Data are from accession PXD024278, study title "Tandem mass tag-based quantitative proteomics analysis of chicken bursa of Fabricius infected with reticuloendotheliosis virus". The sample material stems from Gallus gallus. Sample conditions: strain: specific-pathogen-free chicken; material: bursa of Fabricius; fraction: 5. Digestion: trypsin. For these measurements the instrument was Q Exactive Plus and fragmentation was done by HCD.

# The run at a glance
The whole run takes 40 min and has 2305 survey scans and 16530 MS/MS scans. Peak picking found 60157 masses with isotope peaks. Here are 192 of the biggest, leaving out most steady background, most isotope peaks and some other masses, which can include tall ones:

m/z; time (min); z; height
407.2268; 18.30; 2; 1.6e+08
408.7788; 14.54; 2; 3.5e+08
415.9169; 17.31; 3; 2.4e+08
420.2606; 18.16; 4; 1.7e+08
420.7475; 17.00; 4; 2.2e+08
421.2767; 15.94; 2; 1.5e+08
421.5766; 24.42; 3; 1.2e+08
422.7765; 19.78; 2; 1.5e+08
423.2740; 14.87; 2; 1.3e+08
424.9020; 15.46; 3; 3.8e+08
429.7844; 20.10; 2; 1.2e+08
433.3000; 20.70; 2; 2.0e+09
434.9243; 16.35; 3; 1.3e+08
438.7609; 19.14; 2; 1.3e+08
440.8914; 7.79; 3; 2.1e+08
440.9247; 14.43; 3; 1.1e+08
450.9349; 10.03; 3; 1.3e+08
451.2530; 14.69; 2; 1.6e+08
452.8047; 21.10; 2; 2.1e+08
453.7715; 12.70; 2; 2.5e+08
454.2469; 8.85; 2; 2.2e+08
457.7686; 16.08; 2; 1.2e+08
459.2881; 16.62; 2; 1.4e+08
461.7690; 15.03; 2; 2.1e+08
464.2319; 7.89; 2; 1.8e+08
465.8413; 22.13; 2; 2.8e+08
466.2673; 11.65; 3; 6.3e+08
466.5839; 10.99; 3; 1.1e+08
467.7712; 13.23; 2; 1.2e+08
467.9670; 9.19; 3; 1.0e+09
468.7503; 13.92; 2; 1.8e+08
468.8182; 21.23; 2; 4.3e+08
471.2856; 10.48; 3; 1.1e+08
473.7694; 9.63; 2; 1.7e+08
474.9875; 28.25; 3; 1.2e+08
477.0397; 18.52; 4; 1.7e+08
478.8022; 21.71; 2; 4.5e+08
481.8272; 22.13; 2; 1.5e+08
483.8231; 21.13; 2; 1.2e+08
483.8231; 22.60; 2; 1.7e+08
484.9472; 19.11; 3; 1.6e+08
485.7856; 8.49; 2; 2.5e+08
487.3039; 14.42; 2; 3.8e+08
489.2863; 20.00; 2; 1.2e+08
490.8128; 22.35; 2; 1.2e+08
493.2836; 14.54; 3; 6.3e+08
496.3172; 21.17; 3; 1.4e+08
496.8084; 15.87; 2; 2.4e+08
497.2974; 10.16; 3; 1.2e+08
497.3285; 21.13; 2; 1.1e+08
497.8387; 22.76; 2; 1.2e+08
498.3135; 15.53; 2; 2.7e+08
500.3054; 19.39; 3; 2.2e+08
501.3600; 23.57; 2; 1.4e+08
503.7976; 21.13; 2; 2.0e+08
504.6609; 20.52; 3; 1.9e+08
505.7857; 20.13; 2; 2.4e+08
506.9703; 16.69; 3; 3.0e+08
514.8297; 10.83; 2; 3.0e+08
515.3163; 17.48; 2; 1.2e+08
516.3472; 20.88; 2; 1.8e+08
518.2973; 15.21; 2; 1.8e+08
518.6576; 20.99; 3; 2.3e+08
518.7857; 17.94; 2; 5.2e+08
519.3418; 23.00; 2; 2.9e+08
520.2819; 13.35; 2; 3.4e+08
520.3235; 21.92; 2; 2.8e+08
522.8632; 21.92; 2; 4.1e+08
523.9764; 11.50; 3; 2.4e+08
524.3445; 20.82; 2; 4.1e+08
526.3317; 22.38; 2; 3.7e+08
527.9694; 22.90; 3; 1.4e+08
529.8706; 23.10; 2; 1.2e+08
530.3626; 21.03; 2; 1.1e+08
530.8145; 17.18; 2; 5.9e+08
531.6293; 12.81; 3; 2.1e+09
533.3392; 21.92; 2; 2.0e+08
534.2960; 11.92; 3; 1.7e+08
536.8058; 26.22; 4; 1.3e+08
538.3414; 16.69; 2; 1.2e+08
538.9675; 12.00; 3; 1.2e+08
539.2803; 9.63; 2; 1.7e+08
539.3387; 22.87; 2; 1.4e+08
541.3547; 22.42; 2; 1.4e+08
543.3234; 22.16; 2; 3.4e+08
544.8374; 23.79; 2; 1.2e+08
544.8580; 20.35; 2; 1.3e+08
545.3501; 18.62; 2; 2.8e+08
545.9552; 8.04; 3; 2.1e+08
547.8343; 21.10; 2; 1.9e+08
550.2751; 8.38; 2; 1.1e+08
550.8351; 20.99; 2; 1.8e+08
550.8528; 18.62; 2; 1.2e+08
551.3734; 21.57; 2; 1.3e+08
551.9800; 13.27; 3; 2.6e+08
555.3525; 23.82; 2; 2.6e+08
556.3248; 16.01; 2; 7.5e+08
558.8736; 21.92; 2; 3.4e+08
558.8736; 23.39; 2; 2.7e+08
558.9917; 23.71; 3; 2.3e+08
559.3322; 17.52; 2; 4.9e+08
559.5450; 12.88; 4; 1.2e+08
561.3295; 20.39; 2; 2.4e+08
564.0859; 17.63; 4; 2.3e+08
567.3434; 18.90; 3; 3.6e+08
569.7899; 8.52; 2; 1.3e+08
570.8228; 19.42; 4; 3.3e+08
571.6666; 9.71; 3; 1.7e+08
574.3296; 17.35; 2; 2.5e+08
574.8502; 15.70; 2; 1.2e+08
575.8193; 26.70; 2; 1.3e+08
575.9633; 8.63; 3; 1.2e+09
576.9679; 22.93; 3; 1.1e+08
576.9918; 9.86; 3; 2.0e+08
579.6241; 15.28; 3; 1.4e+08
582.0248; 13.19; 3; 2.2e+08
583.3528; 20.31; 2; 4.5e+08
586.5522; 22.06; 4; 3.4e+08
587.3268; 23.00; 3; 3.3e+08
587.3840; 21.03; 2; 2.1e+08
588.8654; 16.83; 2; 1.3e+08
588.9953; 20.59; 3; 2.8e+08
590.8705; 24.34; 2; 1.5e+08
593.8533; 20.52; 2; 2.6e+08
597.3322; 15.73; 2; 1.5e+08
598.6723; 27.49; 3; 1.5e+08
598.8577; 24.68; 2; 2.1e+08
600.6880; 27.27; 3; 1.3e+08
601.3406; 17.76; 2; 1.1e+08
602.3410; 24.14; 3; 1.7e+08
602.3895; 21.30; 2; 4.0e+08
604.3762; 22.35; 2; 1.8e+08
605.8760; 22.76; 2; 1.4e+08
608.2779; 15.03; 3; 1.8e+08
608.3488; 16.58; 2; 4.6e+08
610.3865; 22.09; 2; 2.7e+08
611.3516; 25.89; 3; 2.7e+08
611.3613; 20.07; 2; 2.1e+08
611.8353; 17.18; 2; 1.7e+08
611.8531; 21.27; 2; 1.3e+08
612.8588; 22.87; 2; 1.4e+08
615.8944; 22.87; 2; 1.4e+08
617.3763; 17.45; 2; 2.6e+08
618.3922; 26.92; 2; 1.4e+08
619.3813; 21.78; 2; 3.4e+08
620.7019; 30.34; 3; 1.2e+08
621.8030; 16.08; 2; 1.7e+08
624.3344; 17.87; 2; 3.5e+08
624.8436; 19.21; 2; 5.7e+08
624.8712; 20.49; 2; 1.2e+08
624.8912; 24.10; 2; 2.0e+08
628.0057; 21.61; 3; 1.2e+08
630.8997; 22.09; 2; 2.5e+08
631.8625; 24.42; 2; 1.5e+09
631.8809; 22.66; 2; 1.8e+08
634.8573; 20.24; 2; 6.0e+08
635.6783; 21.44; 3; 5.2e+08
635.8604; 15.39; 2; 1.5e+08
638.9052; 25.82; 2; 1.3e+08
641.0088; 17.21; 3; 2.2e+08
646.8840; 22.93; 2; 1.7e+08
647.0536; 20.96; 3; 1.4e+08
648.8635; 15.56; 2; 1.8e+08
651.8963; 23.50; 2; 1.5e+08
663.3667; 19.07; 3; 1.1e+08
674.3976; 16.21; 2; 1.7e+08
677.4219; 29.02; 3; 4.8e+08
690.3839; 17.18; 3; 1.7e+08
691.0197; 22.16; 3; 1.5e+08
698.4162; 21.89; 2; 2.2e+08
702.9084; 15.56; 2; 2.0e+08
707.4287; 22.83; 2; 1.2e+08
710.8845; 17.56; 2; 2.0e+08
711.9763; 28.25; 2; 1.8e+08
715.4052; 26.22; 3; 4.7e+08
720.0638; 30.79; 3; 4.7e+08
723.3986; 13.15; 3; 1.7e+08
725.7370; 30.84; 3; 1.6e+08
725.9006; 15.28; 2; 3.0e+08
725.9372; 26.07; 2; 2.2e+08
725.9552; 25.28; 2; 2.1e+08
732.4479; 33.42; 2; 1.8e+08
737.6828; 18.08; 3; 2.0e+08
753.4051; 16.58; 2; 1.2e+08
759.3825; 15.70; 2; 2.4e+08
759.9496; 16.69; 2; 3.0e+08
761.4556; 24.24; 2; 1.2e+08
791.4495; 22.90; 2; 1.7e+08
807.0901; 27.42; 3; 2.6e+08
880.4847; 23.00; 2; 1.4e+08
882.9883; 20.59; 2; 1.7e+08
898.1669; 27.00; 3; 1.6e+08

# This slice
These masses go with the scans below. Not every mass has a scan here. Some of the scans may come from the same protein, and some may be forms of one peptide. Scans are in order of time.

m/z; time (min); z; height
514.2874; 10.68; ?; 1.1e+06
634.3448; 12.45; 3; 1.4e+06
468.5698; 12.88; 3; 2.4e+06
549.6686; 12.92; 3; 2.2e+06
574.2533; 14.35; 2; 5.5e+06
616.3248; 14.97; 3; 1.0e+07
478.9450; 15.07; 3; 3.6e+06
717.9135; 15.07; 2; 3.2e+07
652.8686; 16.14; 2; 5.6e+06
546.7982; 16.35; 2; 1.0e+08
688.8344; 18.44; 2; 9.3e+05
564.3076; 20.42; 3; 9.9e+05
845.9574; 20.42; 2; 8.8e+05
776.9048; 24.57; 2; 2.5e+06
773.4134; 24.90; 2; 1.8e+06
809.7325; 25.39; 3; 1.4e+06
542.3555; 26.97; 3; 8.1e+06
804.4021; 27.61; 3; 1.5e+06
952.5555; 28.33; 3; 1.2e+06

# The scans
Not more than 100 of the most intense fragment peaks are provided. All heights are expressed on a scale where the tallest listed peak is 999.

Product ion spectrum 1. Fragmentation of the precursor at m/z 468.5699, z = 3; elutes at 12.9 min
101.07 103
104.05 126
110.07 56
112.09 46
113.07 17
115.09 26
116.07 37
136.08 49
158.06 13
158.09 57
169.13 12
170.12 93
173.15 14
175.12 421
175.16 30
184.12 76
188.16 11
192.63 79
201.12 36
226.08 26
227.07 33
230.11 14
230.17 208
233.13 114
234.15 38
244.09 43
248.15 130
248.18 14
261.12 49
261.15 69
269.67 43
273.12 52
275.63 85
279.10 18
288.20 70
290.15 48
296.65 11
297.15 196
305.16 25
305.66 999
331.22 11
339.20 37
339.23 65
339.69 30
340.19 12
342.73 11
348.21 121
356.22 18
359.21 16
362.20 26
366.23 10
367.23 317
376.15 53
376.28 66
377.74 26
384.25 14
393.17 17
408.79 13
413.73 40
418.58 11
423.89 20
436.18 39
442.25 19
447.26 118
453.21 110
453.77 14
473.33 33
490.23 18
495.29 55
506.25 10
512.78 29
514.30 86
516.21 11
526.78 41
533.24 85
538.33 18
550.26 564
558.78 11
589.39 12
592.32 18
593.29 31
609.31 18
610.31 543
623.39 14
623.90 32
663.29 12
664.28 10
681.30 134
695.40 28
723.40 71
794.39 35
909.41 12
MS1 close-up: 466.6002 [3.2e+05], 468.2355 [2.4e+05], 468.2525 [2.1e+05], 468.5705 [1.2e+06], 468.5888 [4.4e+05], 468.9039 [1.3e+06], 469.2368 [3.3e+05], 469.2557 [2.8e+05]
Peak assignments: 101.07 (Imm-Q) | 104.05 (Imm-M) | 110.07 (Imm-H) | 112.09 (Imm-R-NH3) | 136.08 (Imm-Y) | 158.09 (y1-NH3) | 175.12 (y1) | 184.12 (b1^2) | 230.17 (intact tag) | 233.13 (int(PY-CO)) | 244.09 (int(QD)) | 248.15 (b2^2) | 261.12 (int(PY)) | 273.12 (y2-NH3) | 275.63 (y4^2) | 279.10 (int(YD)) | 290.15 (y2) | 296.65 (b3-H2O^2) | 297.15 (b3-NH3^2) | 305.66 (b3^2) | 339.23 (a1) | 362.20 (b4^2) | 367.23 (b1) | 376.15 (int(PYD)) | 436.18 (y3-NH3) | 453.21 (y3) | 495.29 (b2) | 533.24 (y4-NH3) | 550.26 (y4) | 593.29 (b3-NH3) | 610.31 (b3) | 663.29 (y5-H2O) | 664.28 (y5-NH3) | 681.30 (y5) | 695.40 (a4) | 723.40 (b4) | 794.39 (y6) | 909.41 (y7)
Top candidate: [TMT6plex]-HQDIMPYDR - 99%
Source protein: Tyrosine-protein phosphatase non-receptor type 23 (PTPN23, A0A8V1ADX0)

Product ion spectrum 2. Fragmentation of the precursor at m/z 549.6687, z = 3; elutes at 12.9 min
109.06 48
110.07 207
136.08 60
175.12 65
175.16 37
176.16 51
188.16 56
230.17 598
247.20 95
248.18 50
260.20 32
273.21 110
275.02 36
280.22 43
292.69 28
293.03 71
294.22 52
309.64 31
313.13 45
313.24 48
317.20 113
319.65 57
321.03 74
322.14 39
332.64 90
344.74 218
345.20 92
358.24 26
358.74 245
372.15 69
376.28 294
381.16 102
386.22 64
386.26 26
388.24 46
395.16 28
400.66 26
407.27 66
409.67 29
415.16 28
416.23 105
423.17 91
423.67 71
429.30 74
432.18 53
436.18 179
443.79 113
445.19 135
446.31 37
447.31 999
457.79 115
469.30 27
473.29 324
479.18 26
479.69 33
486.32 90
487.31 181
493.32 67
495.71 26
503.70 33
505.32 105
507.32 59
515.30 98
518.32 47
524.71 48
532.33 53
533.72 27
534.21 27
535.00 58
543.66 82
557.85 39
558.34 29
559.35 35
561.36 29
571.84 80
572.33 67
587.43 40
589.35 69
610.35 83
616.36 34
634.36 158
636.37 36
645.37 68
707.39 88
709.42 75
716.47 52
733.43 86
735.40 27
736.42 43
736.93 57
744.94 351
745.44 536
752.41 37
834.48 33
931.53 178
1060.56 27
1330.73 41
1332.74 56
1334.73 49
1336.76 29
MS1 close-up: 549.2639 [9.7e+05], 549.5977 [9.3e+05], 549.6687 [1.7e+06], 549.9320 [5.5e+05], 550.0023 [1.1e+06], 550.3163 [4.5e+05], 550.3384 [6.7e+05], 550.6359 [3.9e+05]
Peak assignments: 230.17 (intact tag) | 294.22 (b1^2) | 358.74 (b2^2) | 376.28 (y1) | 407.27 (b3^2) | 457.79 (b4^2) | 487.31 (y2-H2O) | 505.32 (y2) | 507.32 (b5^2) | 543.66 (prec-H2O^3) | 571.84 (b6^2) | 587.43 (b1) | 634.36 (y3) | 636.37 (b7^2) | 716.47 (b2) | 733.43 (y4) | 834.48 (y5) | 931.53 (y6)
Top candidate: [TMT6plex]-K[TMT6plex]EPTVEEK[TMT6plex] - 99%
Source protein: Hepatoma-derived growth factor-related protein 2 (HDGFRP2, A0A8V1A7X4)

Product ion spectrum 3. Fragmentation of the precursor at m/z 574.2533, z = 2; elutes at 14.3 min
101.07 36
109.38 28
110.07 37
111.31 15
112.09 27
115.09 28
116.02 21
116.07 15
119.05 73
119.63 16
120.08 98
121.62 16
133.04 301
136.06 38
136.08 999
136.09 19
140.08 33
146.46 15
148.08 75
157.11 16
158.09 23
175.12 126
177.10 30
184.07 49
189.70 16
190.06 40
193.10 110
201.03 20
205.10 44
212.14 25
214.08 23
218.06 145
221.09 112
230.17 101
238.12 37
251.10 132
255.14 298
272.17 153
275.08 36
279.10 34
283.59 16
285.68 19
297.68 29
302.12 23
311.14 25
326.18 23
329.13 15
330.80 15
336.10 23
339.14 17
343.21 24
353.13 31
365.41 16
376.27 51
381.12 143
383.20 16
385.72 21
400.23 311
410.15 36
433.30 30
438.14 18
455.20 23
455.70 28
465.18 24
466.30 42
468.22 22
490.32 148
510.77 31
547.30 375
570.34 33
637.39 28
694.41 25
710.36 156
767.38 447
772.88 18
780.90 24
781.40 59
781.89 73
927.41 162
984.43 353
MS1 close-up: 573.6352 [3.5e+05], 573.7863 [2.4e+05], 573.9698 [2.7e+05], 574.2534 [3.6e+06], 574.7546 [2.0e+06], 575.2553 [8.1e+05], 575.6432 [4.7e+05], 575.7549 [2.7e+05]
Peak assignments: 112.09 (Imm-R-NH3) | 120.08 (Imm-F) | 133.04 (Imm-C(cam)) | 136.08 (Imm-Y) | 157.11 (y1-H2O) | 158.09 (y1-NH3) | 175.12 (y1) | 177.10 (int(FG-CO)) | 190.06 (int(GC[Carbamidomethyl]-CO)) | 193.10 (a2) | 205.10 (int(FG)) | 218.06 (int(GC[Carbamidomethyl])) | 221.09 (b2) | 255.14 (y2-NH3) | 272.17 (y2) | 275.08 (int(GC[Carbamidomethyl]G)) | 311.14 (int(YF)) | 326.18 (y3-NH3) | 343.21 (y3) | 353.13 (a3) | 381.12 (b3) | 383.20 (y4-NH3) | 400.23 (y4) | 410.15 (a4) | 438.14 (b4) | 455.70 (y8-NH3^2) | 547.30 (y5) | 710.36 (y6) | 767.38 (y7) | 927.41 (y8) | 984.43 (y9)
Top candidate: YGC[Carbamidomethyl]GYFGAPR - 99%
Source protein: Myeloid protein 1 (MIM1, P08940)

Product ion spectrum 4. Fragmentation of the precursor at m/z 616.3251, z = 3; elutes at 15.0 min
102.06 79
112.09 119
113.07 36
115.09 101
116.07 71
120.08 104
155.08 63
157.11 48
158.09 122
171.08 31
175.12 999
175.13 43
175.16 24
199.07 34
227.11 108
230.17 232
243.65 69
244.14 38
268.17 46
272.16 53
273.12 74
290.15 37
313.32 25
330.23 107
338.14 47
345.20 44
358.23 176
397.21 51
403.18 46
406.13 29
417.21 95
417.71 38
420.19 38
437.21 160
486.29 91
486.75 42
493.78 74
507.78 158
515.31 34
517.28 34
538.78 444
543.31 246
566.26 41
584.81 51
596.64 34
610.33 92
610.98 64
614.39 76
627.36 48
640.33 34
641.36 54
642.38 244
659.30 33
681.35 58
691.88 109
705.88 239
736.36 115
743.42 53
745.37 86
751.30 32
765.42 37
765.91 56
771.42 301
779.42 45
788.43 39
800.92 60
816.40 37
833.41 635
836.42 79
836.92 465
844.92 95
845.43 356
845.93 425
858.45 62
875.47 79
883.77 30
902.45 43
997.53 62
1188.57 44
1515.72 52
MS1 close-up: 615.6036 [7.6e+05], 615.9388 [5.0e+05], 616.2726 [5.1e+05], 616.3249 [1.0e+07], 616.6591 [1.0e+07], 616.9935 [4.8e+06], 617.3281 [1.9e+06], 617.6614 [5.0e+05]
Peak assignments: 102.06 (Imm-E) | 112.09 (Imm-R-NH3) | 120.08 (Imm-F) | 155.08 (int(PG)) | 157.11 (y1-H2O) | 158.09 (y1-NH3) | 175.12 (y1) | 230.17 (intact tag) | 244.14 (int(SR)) | 268.17 (int(PGL)) | 273.12 (y2-NH3) | 290.15 (y2) | 330.23 (a1) | 358.23 (b1) | 397.21 (int(PGLE)) | 417.21 (y7^2) | 420.19 (y3-NH3) | 437.21 (y3) | 486.29 (b2) | 486.75 (y8-NH3^2) | 507.78 (b7^2) | 515.31 (a3) | 538.78 (y9^2) | 543.31 (b3) | 566.26 (y4) | 584.81 (b9^2) | 610.33 (prec-H2O^3) | 614.39 (a4) | 641.36 (b10^2) | 642.38 (b4) | 659.30 (int(PGLEFD)) | 681.35 (y12^2) | 705.88 (b11^2) | 736.36 (y6) | 743.42 (a5) | 745.37 (y13^2) | 771.42 (b5) | 779.42 (b12^2) | 833.41 (y7) | 836.92 (b13^2) | 858.45 (b6) | 997.53 (b7-NH3) | 1188.57 (y10-NH3)
Top candidate: [TMT6plex]-QQGVESRPGLEFDR - 99%
Source protein: Aminopeptidase B (RNPEP, A0A8V1A0A4)

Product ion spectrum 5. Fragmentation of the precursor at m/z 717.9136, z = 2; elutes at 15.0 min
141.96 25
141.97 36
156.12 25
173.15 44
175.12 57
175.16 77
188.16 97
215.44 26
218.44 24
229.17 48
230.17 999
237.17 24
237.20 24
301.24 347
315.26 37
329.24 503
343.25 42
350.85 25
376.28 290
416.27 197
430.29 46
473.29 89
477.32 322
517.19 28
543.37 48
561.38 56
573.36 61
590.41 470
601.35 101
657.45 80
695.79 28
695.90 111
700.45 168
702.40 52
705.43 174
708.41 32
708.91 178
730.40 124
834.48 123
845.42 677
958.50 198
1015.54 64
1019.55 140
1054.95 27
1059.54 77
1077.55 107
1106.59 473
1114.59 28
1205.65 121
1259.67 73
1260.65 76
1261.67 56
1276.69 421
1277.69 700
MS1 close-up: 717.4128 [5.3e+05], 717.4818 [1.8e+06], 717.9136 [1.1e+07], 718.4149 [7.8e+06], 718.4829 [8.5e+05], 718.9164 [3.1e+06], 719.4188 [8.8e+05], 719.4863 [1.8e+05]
Peak assignments: 230.17 (intact tag) | 301.24 (a1) | 329.24 (b1) | 376.28 (y1) | 416.27 (b2) | 473.29 (b3) | 477.32 (y2) | 573.36 (a4) | 590.41 (y3) | 601.35 (b4) | 702.40 (a5) | 705.43 (y4) | 708.91 (prec-H2O^2) | 730.40 (b5) | 834.48 (y5) | 845.42 (b6) | 958.50 (b7) | 1019.55 (y7) | 1106.59 (y8)
Top candidate: [TMT6plex]-VSGQEDITK[TMT6plex] - 99%
Source protein: Inositol-1-monophosphatase (IMPA1, A0A8V0XJA5)

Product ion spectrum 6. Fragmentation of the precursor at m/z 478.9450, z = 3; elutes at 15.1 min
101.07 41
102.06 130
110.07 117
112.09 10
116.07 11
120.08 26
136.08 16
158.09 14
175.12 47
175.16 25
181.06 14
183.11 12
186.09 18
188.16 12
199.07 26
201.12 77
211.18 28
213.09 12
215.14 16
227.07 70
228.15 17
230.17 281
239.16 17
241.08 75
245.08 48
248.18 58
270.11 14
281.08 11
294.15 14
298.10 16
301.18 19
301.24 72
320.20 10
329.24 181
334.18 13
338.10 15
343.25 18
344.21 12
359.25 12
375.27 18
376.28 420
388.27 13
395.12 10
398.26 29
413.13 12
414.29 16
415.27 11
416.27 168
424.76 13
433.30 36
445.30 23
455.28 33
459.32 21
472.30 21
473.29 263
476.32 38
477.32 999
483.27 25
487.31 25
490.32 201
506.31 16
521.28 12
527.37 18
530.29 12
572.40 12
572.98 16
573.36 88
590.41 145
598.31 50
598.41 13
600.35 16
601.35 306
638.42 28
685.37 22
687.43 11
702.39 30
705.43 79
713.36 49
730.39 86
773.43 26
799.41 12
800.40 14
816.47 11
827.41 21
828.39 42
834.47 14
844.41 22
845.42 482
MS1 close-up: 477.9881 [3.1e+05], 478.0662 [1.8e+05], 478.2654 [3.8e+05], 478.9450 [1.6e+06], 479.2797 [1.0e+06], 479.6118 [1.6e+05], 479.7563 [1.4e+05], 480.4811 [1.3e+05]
The same neutral mass as scan 5, in a different charge state and at about the same time. Shared peaks include that scan's b4, b5, b6, y1, y2, y3, y4 and y5.
Peak assignments: 101.07 (Imm-Q) | 102.06 (Imm-E) | 158.09 (int(GQ-CO)) | 186.09 (int(GQ)) | 215.14 (int(IT)) | 227.07 (int(ED-H2O)) | 230.17 (intact tag) | 239.16 (y2^2) | 245.08 (int(ED)) | 301.24 (a1) | 329.24 (b1) | 344.21 (y4-H2O^2) | 359.25 (y1-NH3) | 376.28 (y1) | 388.27 (a2) | 398.26 (b2-H2O) | 416.27 (b2) | 445.30 (a3) | 455.28 (b3-H2O) | 473.29 (b3) | 477.32 (y2) | 572.40 (y3-H2O) | 573.36 (a4) | 590.41 (y3) | 601.35 (b4) | 687.43 (y4-H2O) | 702.39 (a5) | 705.43 (y4) | 713.36 (b5-NH3) | 730.39 (b5) | 816.47 (y5-H2O) | 827.41 (b6-H2O) | 828.39 (b6-NH3) | 834.47 (y5) | 845.42 (b6)
Top candidate: [TMT6plex]-VSGQEDITK[TMT6plex] - 99%
Source protein: Inositol-1-monophosphatase (IMPA1, A0A8V0XJA5)

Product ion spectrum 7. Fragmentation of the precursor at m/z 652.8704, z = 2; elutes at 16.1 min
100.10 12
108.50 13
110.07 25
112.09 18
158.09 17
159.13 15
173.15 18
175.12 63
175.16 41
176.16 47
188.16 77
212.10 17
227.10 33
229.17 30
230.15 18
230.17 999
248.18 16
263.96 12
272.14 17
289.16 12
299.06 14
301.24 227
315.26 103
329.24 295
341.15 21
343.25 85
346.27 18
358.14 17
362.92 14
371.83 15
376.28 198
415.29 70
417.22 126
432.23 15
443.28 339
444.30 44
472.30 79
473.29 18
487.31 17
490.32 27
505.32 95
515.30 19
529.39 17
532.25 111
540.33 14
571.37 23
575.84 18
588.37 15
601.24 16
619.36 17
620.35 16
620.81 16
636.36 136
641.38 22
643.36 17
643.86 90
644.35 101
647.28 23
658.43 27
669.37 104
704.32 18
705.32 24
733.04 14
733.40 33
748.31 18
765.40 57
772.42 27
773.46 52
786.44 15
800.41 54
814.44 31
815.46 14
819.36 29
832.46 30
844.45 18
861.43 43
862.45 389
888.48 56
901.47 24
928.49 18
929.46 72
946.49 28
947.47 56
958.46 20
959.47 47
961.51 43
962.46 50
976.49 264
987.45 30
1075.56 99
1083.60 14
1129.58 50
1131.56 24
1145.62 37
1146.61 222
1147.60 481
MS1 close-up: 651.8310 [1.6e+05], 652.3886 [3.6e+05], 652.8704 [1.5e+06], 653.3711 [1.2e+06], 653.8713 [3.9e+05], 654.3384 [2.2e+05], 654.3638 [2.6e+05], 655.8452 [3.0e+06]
Peak assignments: 230.17 (intact tag) | 301.24 (a1) | 329.24 (b1) | 341.15 (int(NPE)) | 358.14 (int(PEM)) | 376.28 (y1) | 415.29 (a2) | 443.28 (b2) | 487.31 (y2-H2O) | 505.32 (y2) | 540.33 (b3) | 636.36 (y3) | 641.38 (a4) | 643.86 (prec-H2O^2) | 644.35 (prec-NH3^2) | 669.37 (b4) | 765.40 (y4) | 772.42 (a5) | 800.41 (b5) | 862.45 (y5) | 901.47 (a6) | 929.46 (b6) | 959.47 (y6-NH3) | 976.49 (y6)
Top candidate: [TMT6plex]-VNPEMEK[TMT6plex] - 99%
Source protein: 14 kDa phosphohistidine phosphatase (PHPT1L, A0A3Q3AHU9)

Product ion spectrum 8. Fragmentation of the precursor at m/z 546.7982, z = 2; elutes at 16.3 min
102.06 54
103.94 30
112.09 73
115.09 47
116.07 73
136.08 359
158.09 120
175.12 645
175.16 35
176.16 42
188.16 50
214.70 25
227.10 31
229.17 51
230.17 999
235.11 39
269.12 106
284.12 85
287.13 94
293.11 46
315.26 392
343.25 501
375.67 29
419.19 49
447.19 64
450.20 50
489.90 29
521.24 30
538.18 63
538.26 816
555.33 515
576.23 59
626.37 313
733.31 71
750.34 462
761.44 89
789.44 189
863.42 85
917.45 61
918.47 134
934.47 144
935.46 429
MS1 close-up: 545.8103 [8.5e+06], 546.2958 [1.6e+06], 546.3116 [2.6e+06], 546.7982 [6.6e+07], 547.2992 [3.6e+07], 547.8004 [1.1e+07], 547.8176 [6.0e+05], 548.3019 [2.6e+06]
Peak assignments: nothing assigned
Top candidate: no peptide assigned

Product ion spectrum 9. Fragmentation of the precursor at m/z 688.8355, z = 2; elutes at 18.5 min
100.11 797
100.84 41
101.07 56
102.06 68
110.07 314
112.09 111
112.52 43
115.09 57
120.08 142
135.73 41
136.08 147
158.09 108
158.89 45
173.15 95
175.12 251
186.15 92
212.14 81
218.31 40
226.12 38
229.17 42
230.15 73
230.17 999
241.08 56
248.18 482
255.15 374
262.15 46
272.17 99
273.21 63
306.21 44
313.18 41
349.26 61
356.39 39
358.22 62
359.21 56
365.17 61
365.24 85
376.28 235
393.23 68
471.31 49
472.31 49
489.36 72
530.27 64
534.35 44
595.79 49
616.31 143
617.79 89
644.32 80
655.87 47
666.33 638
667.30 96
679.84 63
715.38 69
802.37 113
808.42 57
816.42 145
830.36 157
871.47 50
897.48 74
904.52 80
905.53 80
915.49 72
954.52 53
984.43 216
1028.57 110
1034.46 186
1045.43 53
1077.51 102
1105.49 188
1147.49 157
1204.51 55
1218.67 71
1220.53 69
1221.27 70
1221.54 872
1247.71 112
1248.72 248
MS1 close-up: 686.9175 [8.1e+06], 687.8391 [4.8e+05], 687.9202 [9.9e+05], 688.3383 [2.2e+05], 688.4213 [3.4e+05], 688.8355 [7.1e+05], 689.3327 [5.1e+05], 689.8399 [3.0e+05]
Compared with scan 3, the neutral mass is about 229.16 Da heavier. Recurring here: that scan's y1, y2 and y9. Moved by the same mass: scan 3's b4 to 667.30.
Peak assignments: 112.09 (Imm-R-NH3) | 120.08 (Imm-F) | 136.08 (Imm-Y) | 158.09 (y1-NH3) | 175.12 (y1) | 226.12 (int(GAP)) | 230.17 (intact tag) | 255.15 (y2-NH3) | 272.17 (y2) | 365.24 (a1) | 393.23 (b1) | 530.27 (y5-NH3) | 667.30 (b4) | 802.37 (a5) | 830.36 (b5) | 984.43 (y9) | 1034.46 (b7) | 1105.49 (b8)
Top candidate: [TMT6plex]-YGC[Carbamidomethyl]GYFGAPR - 99%
Source protein: Myeloid protein 1 (MIM1, P08940)

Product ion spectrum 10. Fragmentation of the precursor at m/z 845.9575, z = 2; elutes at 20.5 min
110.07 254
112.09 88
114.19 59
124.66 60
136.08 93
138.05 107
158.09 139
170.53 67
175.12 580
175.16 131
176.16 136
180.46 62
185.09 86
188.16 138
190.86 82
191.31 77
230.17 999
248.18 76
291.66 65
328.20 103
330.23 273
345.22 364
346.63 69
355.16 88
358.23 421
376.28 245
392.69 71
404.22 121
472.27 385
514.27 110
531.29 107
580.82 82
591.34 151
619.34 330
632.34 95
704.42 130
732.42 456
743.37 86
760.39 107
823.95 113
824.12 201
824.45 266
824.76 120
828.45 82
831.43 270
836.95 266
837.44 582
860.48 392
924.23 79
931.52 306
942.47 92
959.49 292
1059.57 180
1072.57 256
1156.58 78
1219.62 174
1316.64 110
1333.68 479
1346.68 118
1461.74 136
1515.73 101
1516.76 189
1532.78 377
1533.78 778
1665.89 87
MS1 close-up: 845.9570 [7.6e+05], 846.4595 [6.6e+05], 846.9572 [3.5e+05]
Peak assignments: 112.09 (Imm-R-NH3) | 158.09 (y1-NH3) | 175.12 (y1) | 230.17 (intact tag) | 328.20 (y3-NH3) | 330.23 (a1) | 345.22 (y3) | 358.23 (b1) | 472.27 (b2) | 531.29 (y5) | 591.34 (a3) | 619.34 (b3) | 632.34 (y6) | 732.42 (b4) | 743.37 (y7-NH3) | 760.39 (y7) | 831.43 (y8) | 836.95 (prec-H2O^2) | 837.44 (prec-NH3^2) | 860.48 (b5) | 931.52 (b6) | 942.47 (y9-NH3) | 959.49 (y9) | 1059.57 (b7) | 1072.57 (y10) | 1219.62 (y11) | 1316.64 (y12-NH3) | 1333.68 (y12) | 1346.68 (b10)
Top candidate: [TMT6plex]-QNFLQAQTGEGLR - 99%
Source protein: Tyrosine-protein phosphatase non-receptor type 23 (PTPN23, A0A8V1ADX0)

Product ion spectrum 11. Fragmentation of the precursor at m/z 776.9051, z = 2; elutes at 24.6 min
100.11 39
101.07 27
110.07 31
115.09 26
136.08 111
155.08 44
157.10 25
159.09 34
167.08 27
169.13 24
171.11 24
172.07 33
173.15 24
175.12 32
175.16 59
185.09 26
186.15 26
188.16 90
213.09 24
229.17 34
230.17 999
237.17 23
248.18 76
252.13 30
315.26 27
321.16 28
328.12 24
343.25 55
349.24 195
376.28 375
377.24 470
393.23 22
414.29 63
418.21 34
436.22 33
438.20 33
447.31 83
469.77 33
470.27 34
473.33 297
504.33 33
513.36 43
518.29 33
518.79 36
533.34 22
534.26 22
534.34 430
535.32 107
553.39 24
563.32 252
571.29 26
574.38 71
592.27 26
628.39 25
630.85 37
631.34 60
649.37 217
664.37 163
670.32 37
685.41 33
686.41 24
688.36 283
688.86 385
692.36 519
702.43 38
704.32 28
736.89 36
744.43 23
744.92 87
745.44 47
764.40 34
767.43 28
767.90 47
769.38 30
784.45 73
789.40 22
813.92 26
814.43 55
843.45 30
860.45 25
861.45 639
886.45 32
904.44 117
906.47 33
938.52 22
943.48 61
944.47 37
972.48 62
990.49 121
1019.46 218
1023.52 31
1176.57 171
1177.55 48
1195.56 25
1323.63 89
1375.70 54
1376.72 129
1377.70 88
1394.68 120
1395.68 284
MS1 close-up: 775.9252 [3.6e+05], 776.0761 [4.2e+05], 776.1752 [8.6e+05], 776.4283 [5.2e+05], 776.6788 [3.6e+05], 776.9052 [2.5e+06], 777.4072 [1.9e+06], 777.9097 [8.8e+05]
Peak assignments: 159.09 (Imm-W) | 185.09 (int(PD-CO)) | 213.09 (int(PD)) | 230.17 (intact tag) | 328.12 (int(PDD)) | 349.24 (a1) | 376.28 (y1) | 377.24 (b1) | 447.31 (y2) | 534.34 (y3) | 535.32 (a2) | 563.32 (b2) | 649.37 (y4) | 664.37 (a3) | 692.36 (b3) | 764.40 (y5) | 767.90 (prec-H2O^2) | 843.45 (y6-H2O) | 861.45 (y6) | 904.44 (b5) | 972.48 (y7-H2O) | 990.49 (y7) | 1019.46 (b6) | 1176.57 (y8)
Top candidate: [TMT6plex]-FWEPDDSAK[TMT6plex] - 99%
Source protein: Pumilio RNA binding family member 2 (PUM2, A0A8V0XR72)

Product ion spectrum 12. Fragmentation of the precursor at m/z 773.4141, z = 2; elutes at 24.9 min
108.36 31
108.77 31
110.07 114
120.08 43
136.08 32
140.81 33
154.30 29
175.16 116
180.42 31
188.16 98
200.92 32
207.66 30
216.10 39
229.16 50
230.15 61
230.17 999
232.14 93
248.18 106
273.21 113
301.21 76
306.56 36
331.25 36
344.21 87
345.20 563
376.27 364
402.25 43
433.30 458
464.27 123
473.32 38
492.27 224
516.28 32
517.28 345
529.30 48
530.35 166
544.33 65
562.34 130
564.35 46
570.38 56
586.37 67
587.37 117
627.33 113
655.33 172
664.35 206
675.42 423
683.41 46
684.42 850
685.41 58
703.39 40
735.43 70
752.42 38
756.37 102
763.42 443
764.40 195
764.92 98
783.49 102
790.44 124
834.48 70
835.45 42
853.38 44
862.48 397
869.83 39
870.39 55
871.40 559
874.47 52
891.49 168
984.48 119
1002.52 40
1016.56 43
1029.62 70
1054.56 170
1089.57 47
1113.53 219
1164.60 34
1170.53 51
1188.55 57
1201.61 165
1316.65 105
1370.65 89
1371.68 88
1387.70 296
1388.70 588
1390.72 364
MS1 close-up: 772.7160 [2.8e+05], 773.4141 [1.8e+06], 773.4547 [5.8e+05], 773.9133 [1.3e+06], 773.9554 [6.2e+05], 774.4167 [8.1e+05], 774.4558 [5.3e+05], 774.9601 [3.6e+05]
Peak assignments: 120.08 (Imm-F) | 136.08 (Imm-Y) | 230.17 (intact tag) | 345.20 (b1) | 376.27 (y1) | 433.30 (y2) | 464.27 (a2) | 492.27 (b2) | 544.33 (y3-H2O) | 562.34 (y3) | 627.33 (a3) | 655.33 (b3) | 675.42 (y4) | 756.37 (b4) | 764.40 (prec-H2O^2) | 790.44 (y5) | 853.38 (b5-H2O) | 871.40 (b5) | 874.47 (y6-NH3) | 891.49 (y6) | 984.48 (b6) | 1054.56 (y7) | 1113.53 (b7) | 1170.53 (b8) | 1201.61 (y8)
Top candidate: [TMT6plex]-DFYTDLEGK[TMT6plex] - 99%
Source protein: Tyrosine-protein phosphatase non-receptor type 23 (PTPN23, A0A8V1ADX0)
Another precursor seems to contribute: [TMT6plex]-ATDFVVPGPGK[TMT6plex], charge 2, m/z 773.46; its peaks: 402.25 (b2) | 517.28 (b3) | 530.35 (y3) | 587.37 (y4) | 664.35 (b4) | 684.42 (y5) | 763.42 (b5) | 783.49 (y6) | 862.48 (b6) | 1016.56 (b8) | 1029.62 (y8)

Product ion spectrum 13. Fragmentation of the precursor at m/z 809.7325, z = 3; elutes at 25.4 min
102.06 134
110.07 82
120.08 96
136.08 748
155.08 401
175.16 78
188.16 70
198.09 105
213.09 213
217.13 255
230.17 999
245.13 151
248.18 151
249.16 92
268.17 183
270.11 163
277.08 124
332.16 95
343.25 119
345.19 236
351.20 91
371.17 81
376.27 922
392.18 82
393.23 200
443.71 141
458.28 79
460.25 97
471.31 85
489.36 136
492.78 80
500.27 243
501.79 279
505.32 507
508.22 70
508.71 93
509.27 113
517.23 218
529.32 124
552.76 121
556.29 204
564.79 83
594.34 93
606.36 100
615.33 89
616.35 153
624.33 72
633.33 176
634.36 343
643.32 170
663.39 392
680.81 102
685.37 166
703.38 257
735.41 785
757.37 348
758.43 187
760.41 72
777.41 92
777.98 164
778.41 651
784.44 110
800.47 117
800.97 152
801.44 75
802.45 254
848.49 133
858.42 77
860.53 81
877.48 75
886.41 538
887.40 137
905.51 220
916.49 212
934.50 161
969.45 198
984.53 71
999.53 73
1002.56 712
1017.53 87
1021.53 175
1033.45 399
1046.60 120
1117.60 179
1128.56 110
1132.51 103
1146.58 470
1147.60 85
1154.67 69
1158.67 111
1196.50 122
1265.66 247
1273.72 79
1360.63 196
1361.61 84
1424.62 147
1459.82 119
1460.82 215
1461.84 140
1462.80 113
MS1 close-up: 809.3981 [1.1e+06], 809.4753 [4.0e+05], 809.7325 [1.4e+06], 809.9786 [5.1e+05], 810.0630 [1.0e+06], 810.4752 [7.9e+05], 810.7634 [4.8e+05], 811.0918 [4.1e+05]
Peak assignments: 102.06 (Imm-E) | 136.08 (Imm-Y) | 230.17 (intact tag) | 268.17 (int(PGL)) | 270.11 (int(DPG)) | 376.27 (y1) | 392.18 (int(YLD)) | 393.23 (b1) | 492.78 (y7-H2O^2) | 501.79 (y7^2) | 505.32 (y2) | 556.29 (b2) | 615.33 (a3) | 616.35 (y3-H2O) | 634.36 (y3) | 643.32 (b3) | 735.41 (y4) | 757.37 (b4) | 848.49 (y5) | 858.42 (a5) | 886.41 (b5) | 905.51 (y6) | 969.45 (b6-CH4SO) | 1002.56 (y7) | 1033.45 (b6) | 1117.60 (y8) | 1132.51 (b7-CH4SO) | 1196.50 (b7) | 1360.63 (b9-CH4SO) | 1424.62 (b9)
Top candidate: [TMT6plex]-YYSNEM[Oxidation]YLDPGLTEEK[TMT6plex] with an M+1 precursor - 99%
Source protein: GTPase IMAP family member 5 (A0A1D5PDA8)

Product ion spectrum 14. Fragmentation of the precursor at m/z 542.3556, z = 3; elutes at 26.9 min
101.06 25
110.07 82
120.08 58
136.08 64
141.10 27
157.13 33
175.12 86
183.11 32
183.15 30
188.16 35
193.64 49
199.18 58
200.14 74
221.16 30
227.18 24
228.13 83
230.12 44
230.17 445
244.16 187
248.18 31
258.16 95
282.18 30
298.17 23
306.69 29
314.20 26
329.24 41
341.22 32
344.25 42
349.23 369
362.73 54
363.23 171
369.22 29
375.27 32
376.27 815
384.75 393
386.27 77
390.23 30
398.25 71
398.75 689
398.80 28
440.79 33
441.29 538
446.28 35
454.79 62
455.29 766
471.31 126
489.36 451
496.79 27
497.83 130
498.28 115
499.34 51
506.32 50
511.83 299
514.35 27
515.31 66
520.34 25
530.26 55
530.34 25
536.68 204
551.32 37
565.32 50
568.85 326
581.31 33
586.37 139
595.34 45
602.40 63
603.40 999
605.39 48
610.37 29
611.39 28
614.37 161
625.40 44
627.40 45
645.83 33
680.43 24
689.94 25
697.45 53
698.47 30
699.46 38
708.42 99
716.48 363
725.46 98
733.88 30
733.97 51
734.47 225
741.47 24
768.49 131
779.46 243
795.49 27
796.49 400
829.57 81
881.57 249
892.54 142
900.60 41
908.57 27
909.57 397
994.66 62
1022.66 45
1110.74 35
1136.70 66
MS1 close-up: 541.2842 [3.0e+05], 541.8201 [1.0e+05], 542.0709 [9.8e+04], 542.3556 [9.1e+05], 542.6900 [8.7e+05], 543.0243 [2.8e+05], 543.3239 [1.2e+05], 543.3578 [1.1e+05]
Peak assignments: 193.64 (b1^2) | 199.18 (int(LI-CO)) | 200.14 (int(IN-CO)) | 227.18 (int(LI)) | 228.13 (int(IN)) | 230.17 (intact tag) | 258.16 (b2^2) | 282.18 (int(PLA)) | 298.17 (b3-NH3^2) | 306.69 (b3^2) | 341.22 (int(LIN)) | 363.23 (b4^2) | 376.27 (y1) | 386.27 (b1) | 390.23 (b5-NH3^2) | 398.75 (b5^2) | 446.28 (b6-H2O^2) | 455.29 (b6^2) | 489.36 (y2) | 511.83 (b7^2) | 515.31 (b2) | 536.68 (prec-NH3^3) | 568.85 (b8^2) | 586.37 (y3-NH3) | 595.34 (b3-NH3) | 603.40 (y3) | 611.39 (y9-H2O^2) | 697.45 (a4) | 699.46 (y4-NH3) | 708.42 (b4-NH3) | 716.48 (y4) | 725.46 (b4) | 768.49 (a5) | 779.46 (b5-NH3) | 796.49 (b5) | 829.57 (y5) | 881.57 (a6) | 892.54 (b6-NH3) | 900.60 (y6) | 909.57 (b6) | 994.66 (a7) | 1022.66 (b7) | 1110.74 (y8) | 1136.70 (b8)
Top candidate: [TMT6plex]-REPLALINLK[TMT6plex] - 99%
Source protein: Serine/threonine-protein phosphatase PGAM5, mitochondrial (PGAM5, A0A8V0ZA69)

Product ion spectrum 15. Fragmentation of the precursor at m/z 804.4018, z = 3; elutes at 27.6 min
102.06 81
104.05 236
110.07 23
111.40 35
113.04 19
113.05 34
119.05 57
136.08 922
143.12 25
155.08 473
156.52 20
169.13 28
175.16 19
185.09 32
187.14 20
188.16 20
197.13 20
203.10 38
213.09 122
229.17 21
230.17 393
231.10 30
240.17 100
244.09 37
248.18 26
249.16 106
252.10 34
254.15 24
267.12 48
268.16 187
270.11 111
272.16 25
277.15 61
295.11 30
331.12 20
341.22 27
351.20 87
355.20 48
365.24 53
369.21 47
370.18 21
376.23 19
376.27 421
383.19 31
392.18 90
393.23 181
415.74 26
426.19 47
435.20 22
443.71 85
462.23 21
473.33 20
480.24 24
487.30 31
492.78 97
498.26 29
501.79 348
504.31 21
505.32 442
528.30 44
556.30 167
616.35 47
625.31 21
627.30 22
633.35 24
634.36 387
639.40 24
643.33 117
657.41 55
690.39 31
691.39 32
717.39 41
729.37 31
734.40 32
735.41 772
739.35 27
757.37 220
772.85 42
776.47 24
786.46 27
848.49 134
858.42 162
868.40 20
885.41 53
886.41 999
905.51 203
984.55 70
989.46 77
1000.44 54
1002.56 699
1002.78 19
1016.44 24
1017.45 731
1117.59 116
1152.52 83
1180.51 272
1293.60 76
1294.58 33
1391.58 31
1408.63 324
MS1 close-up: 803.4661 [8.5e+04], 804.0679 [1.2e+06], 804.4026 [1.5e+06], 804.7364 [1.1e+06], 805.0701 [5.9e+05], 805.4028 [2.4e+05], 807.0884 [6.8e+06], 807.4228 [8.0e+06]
Peak assignments: 102.06 (Imm-E) | 104.05 (Imm-M) | 136.08 (Imm-Y) | 155.08 (int(PG)) | 185.09 (int(DP-CO)) | 203.10 (int(TE-CO)) | 213.09 (int(DP)) | 230.17 (intact tag) | 231.10 (int(TE)) | 244.09 (int(NE)) | 249.16 (int(YL-CO)) | 254.15 (int(GLT-H2O)) | 267.12 (int(MY-CO)) | 268.16 (int(PGL)) | 270.11 (int(DPG)) | 272.16 (int(GLT)) | 277.15 (int(YL)) | 295.11 (int(MY)) | 331.12 (int(SNE)) | 365.24 (a1) | 369.21 (int(PGLT)) | 376.27 (y1) | 383.19 (int(LDPG)) | 392.18 (int(YLD)) | 393.23 (b1) | 415.74 (y5-H2O^2) | 487.30 (y2-H2O) | 492.78 (y7-H2O^2) | 498.26 (int(PGLTE)) | 501.79 (y7^2) | 505.32 (y2) | 528.30 (a2) | 556.30 (b2) | 616.35 (y3-H2O) | 625.31 (b3-H2O) | 627.30 (int(PGLTEE)) | 634.36 (y3) | 643.33 (b3) | 717.39 (y4-H2O) | 729.37 (a4) | 735.41 (y4) | 757.37 (b4) | 848.49 (y5) | 858.42 (a5) | 868.40 (b5-H2O) | 886.41 (b5) | 905.51 (y6) | 984.55 (y7-H2O) | 989.46 (a6) | 1002.56 (y7) | 1017.45 (b6) | 1117.59 (y8) | 1152.52 (a7) | 1180.51 (b7) | 1293.60 (b8) | 1408.63 (b9)
Top candidate: [TMT6plex]-YYSNEMYLDPGLTEEK[TMT6plex] with an M+1 precursor - 99%
Source protein: GTPase IMAP family member 5 (A0A1D5PDA8)

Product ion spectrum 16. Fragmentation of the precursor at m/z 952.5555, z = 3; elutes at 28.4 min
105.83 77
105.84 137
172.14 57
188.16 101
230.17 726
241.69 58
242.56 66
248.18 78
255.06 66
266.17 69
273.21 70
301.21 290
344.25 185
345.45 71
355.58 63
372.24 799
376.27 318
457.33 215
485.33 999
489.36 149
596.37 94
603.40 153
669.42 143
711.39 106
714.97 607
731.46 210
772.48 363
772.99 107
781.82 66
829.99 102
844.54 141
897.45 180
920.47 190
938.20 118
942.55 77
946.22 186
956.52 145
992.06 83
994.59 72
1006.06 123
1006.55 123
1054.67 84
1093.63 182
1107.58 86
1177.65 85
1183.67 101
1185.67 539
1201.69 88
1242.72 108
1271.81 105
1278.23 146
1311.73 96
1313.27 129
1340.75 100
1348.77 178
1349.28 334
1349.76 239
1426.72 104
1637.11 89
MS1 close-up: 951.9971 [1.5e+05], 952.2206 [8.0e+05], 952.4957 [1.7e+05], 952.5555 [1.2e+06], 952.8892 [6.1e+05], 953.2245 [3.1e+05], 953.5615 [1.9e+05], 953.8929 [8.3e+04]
Peak assignments: 230.17 (intact tag) | 273.21 (a1) | 301.21 (b1) | 344.25 (a2) | 372.24 (b2) | 376.27 (y1) | 457.33 (a3) | 485.33 (b3) | 489.36 (y2) | 603.40 (y3) | 669.42 (b5) | 714.97 (y8^2) | 731.46 (y4) | 772.48 (y9^2) | 829.99 (y10^2) | 844.54 (y5) | 946.22 (prec-H2O^3) | 956.52 (b14^2) | 994.59 (y13^2) | 1006.06 (b15^2) | 1093.63 (y15^2) | 1183.67 (b18^2) | 1185.67 (y17^2) | 1426.72 (b12)
Top candidate: [TMT6plex]-AALPSPTLSEDDK[TMT6plex]QVLQNLK[TMT6plex] with an M+1 precursor - 99%
Source protein: Tyrosine-protein phosphatase non-receptor type 23 (PTPN23, A0A8V1ADX0)

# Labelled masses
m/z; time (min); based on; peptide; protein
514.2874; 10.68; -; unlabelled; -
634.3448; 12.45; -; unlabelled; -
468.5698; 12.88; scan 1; [TMT6plex]-HQDIMPYDR; PTPN23
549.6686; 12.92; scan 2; [TMT6plex]-K[TMT6plex]EPTVEEK[TMT6plex]; HDGFRP2
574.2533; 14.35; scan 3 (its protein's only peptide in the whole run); YGC[Carbamidomethyl]GYFGAPR; MIM1 (rests on one peptide)
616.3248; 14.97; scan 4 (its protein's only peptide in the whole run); [TMT6plex]-QQGVESRPGLEFDR; RNPEP (rests on one peptide)
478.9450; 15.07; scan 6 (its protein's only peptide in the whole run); [TMT6plex]-VSGQEDITK[TMT6plex]; IMPA1 (rests on one peptide)
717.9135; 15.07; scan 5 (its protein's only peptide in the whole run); [TMT6plex]-VSGQEDITK[TMT6plex]; IMPA1 (rests on one peptide)
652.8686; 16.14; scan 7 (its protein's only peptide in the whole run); [TMT6plex]-VNPEMEK[TMT6plex]; PHPT1L (rests on one peptide)
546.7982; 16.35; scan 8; unlabelled; -
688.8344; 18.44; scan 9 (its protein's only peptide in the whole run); [TMT6plex]-YGC[Carbamidomethyl]GYFGAPR; MIM1 (rests on one peptide)
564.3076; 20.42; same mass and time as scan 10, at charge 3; [TMT6plex]-QNFLQAQTGEGLR; PTPN23
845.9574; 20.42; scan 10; [TMT6plex]-QNFLQAQTGEGLR; PTPN23
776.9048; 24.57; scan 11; [TMT6plex]-FWEPDDSAK[TMT6plex]; PUM2
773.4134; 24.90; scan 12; [TMT6plex]-DFYTDLEGK[TMT6plex]; PTPN23
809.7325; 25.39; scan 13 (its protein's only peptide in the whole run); [TMT6plex]-YYSNEM[Oxidation]YLDPGLTEEK[TMT6plex] with an M+1 precursor; GTPase IMAP family member 5 (A0A1D5PDA8) (rests on one peptide)
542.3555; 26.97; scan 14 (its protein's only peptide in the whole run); [TMT6plex]-REPLALINLK[TMT6plex]; PGAM5 (rests on one peptide)
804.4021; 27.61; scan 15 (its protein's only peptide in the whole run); [TMT6plex]-YYSNEMYLDPGLTEEK[TMT6plex] with an M+1 precursor; GTPase IMAP family member 5 (A0A1D5PDA8) (rests on one peptide)
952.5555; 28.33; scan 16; [TMT6plex]-AALPSPTLSEDDK[TMT6plex]QVLQNLK[TMT6plex] with an M+1 precursor; PTPN23

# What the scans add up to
- Scans 1, 10, 12 and 16: 4 peptides of Tyrosine-protein phosphatase non-receptor type 23 (PTPN23, A0A8V1ADX0). These scans cover residues 542-561, 681-689, 821-829 and 1223-1235 of its 1256 residues.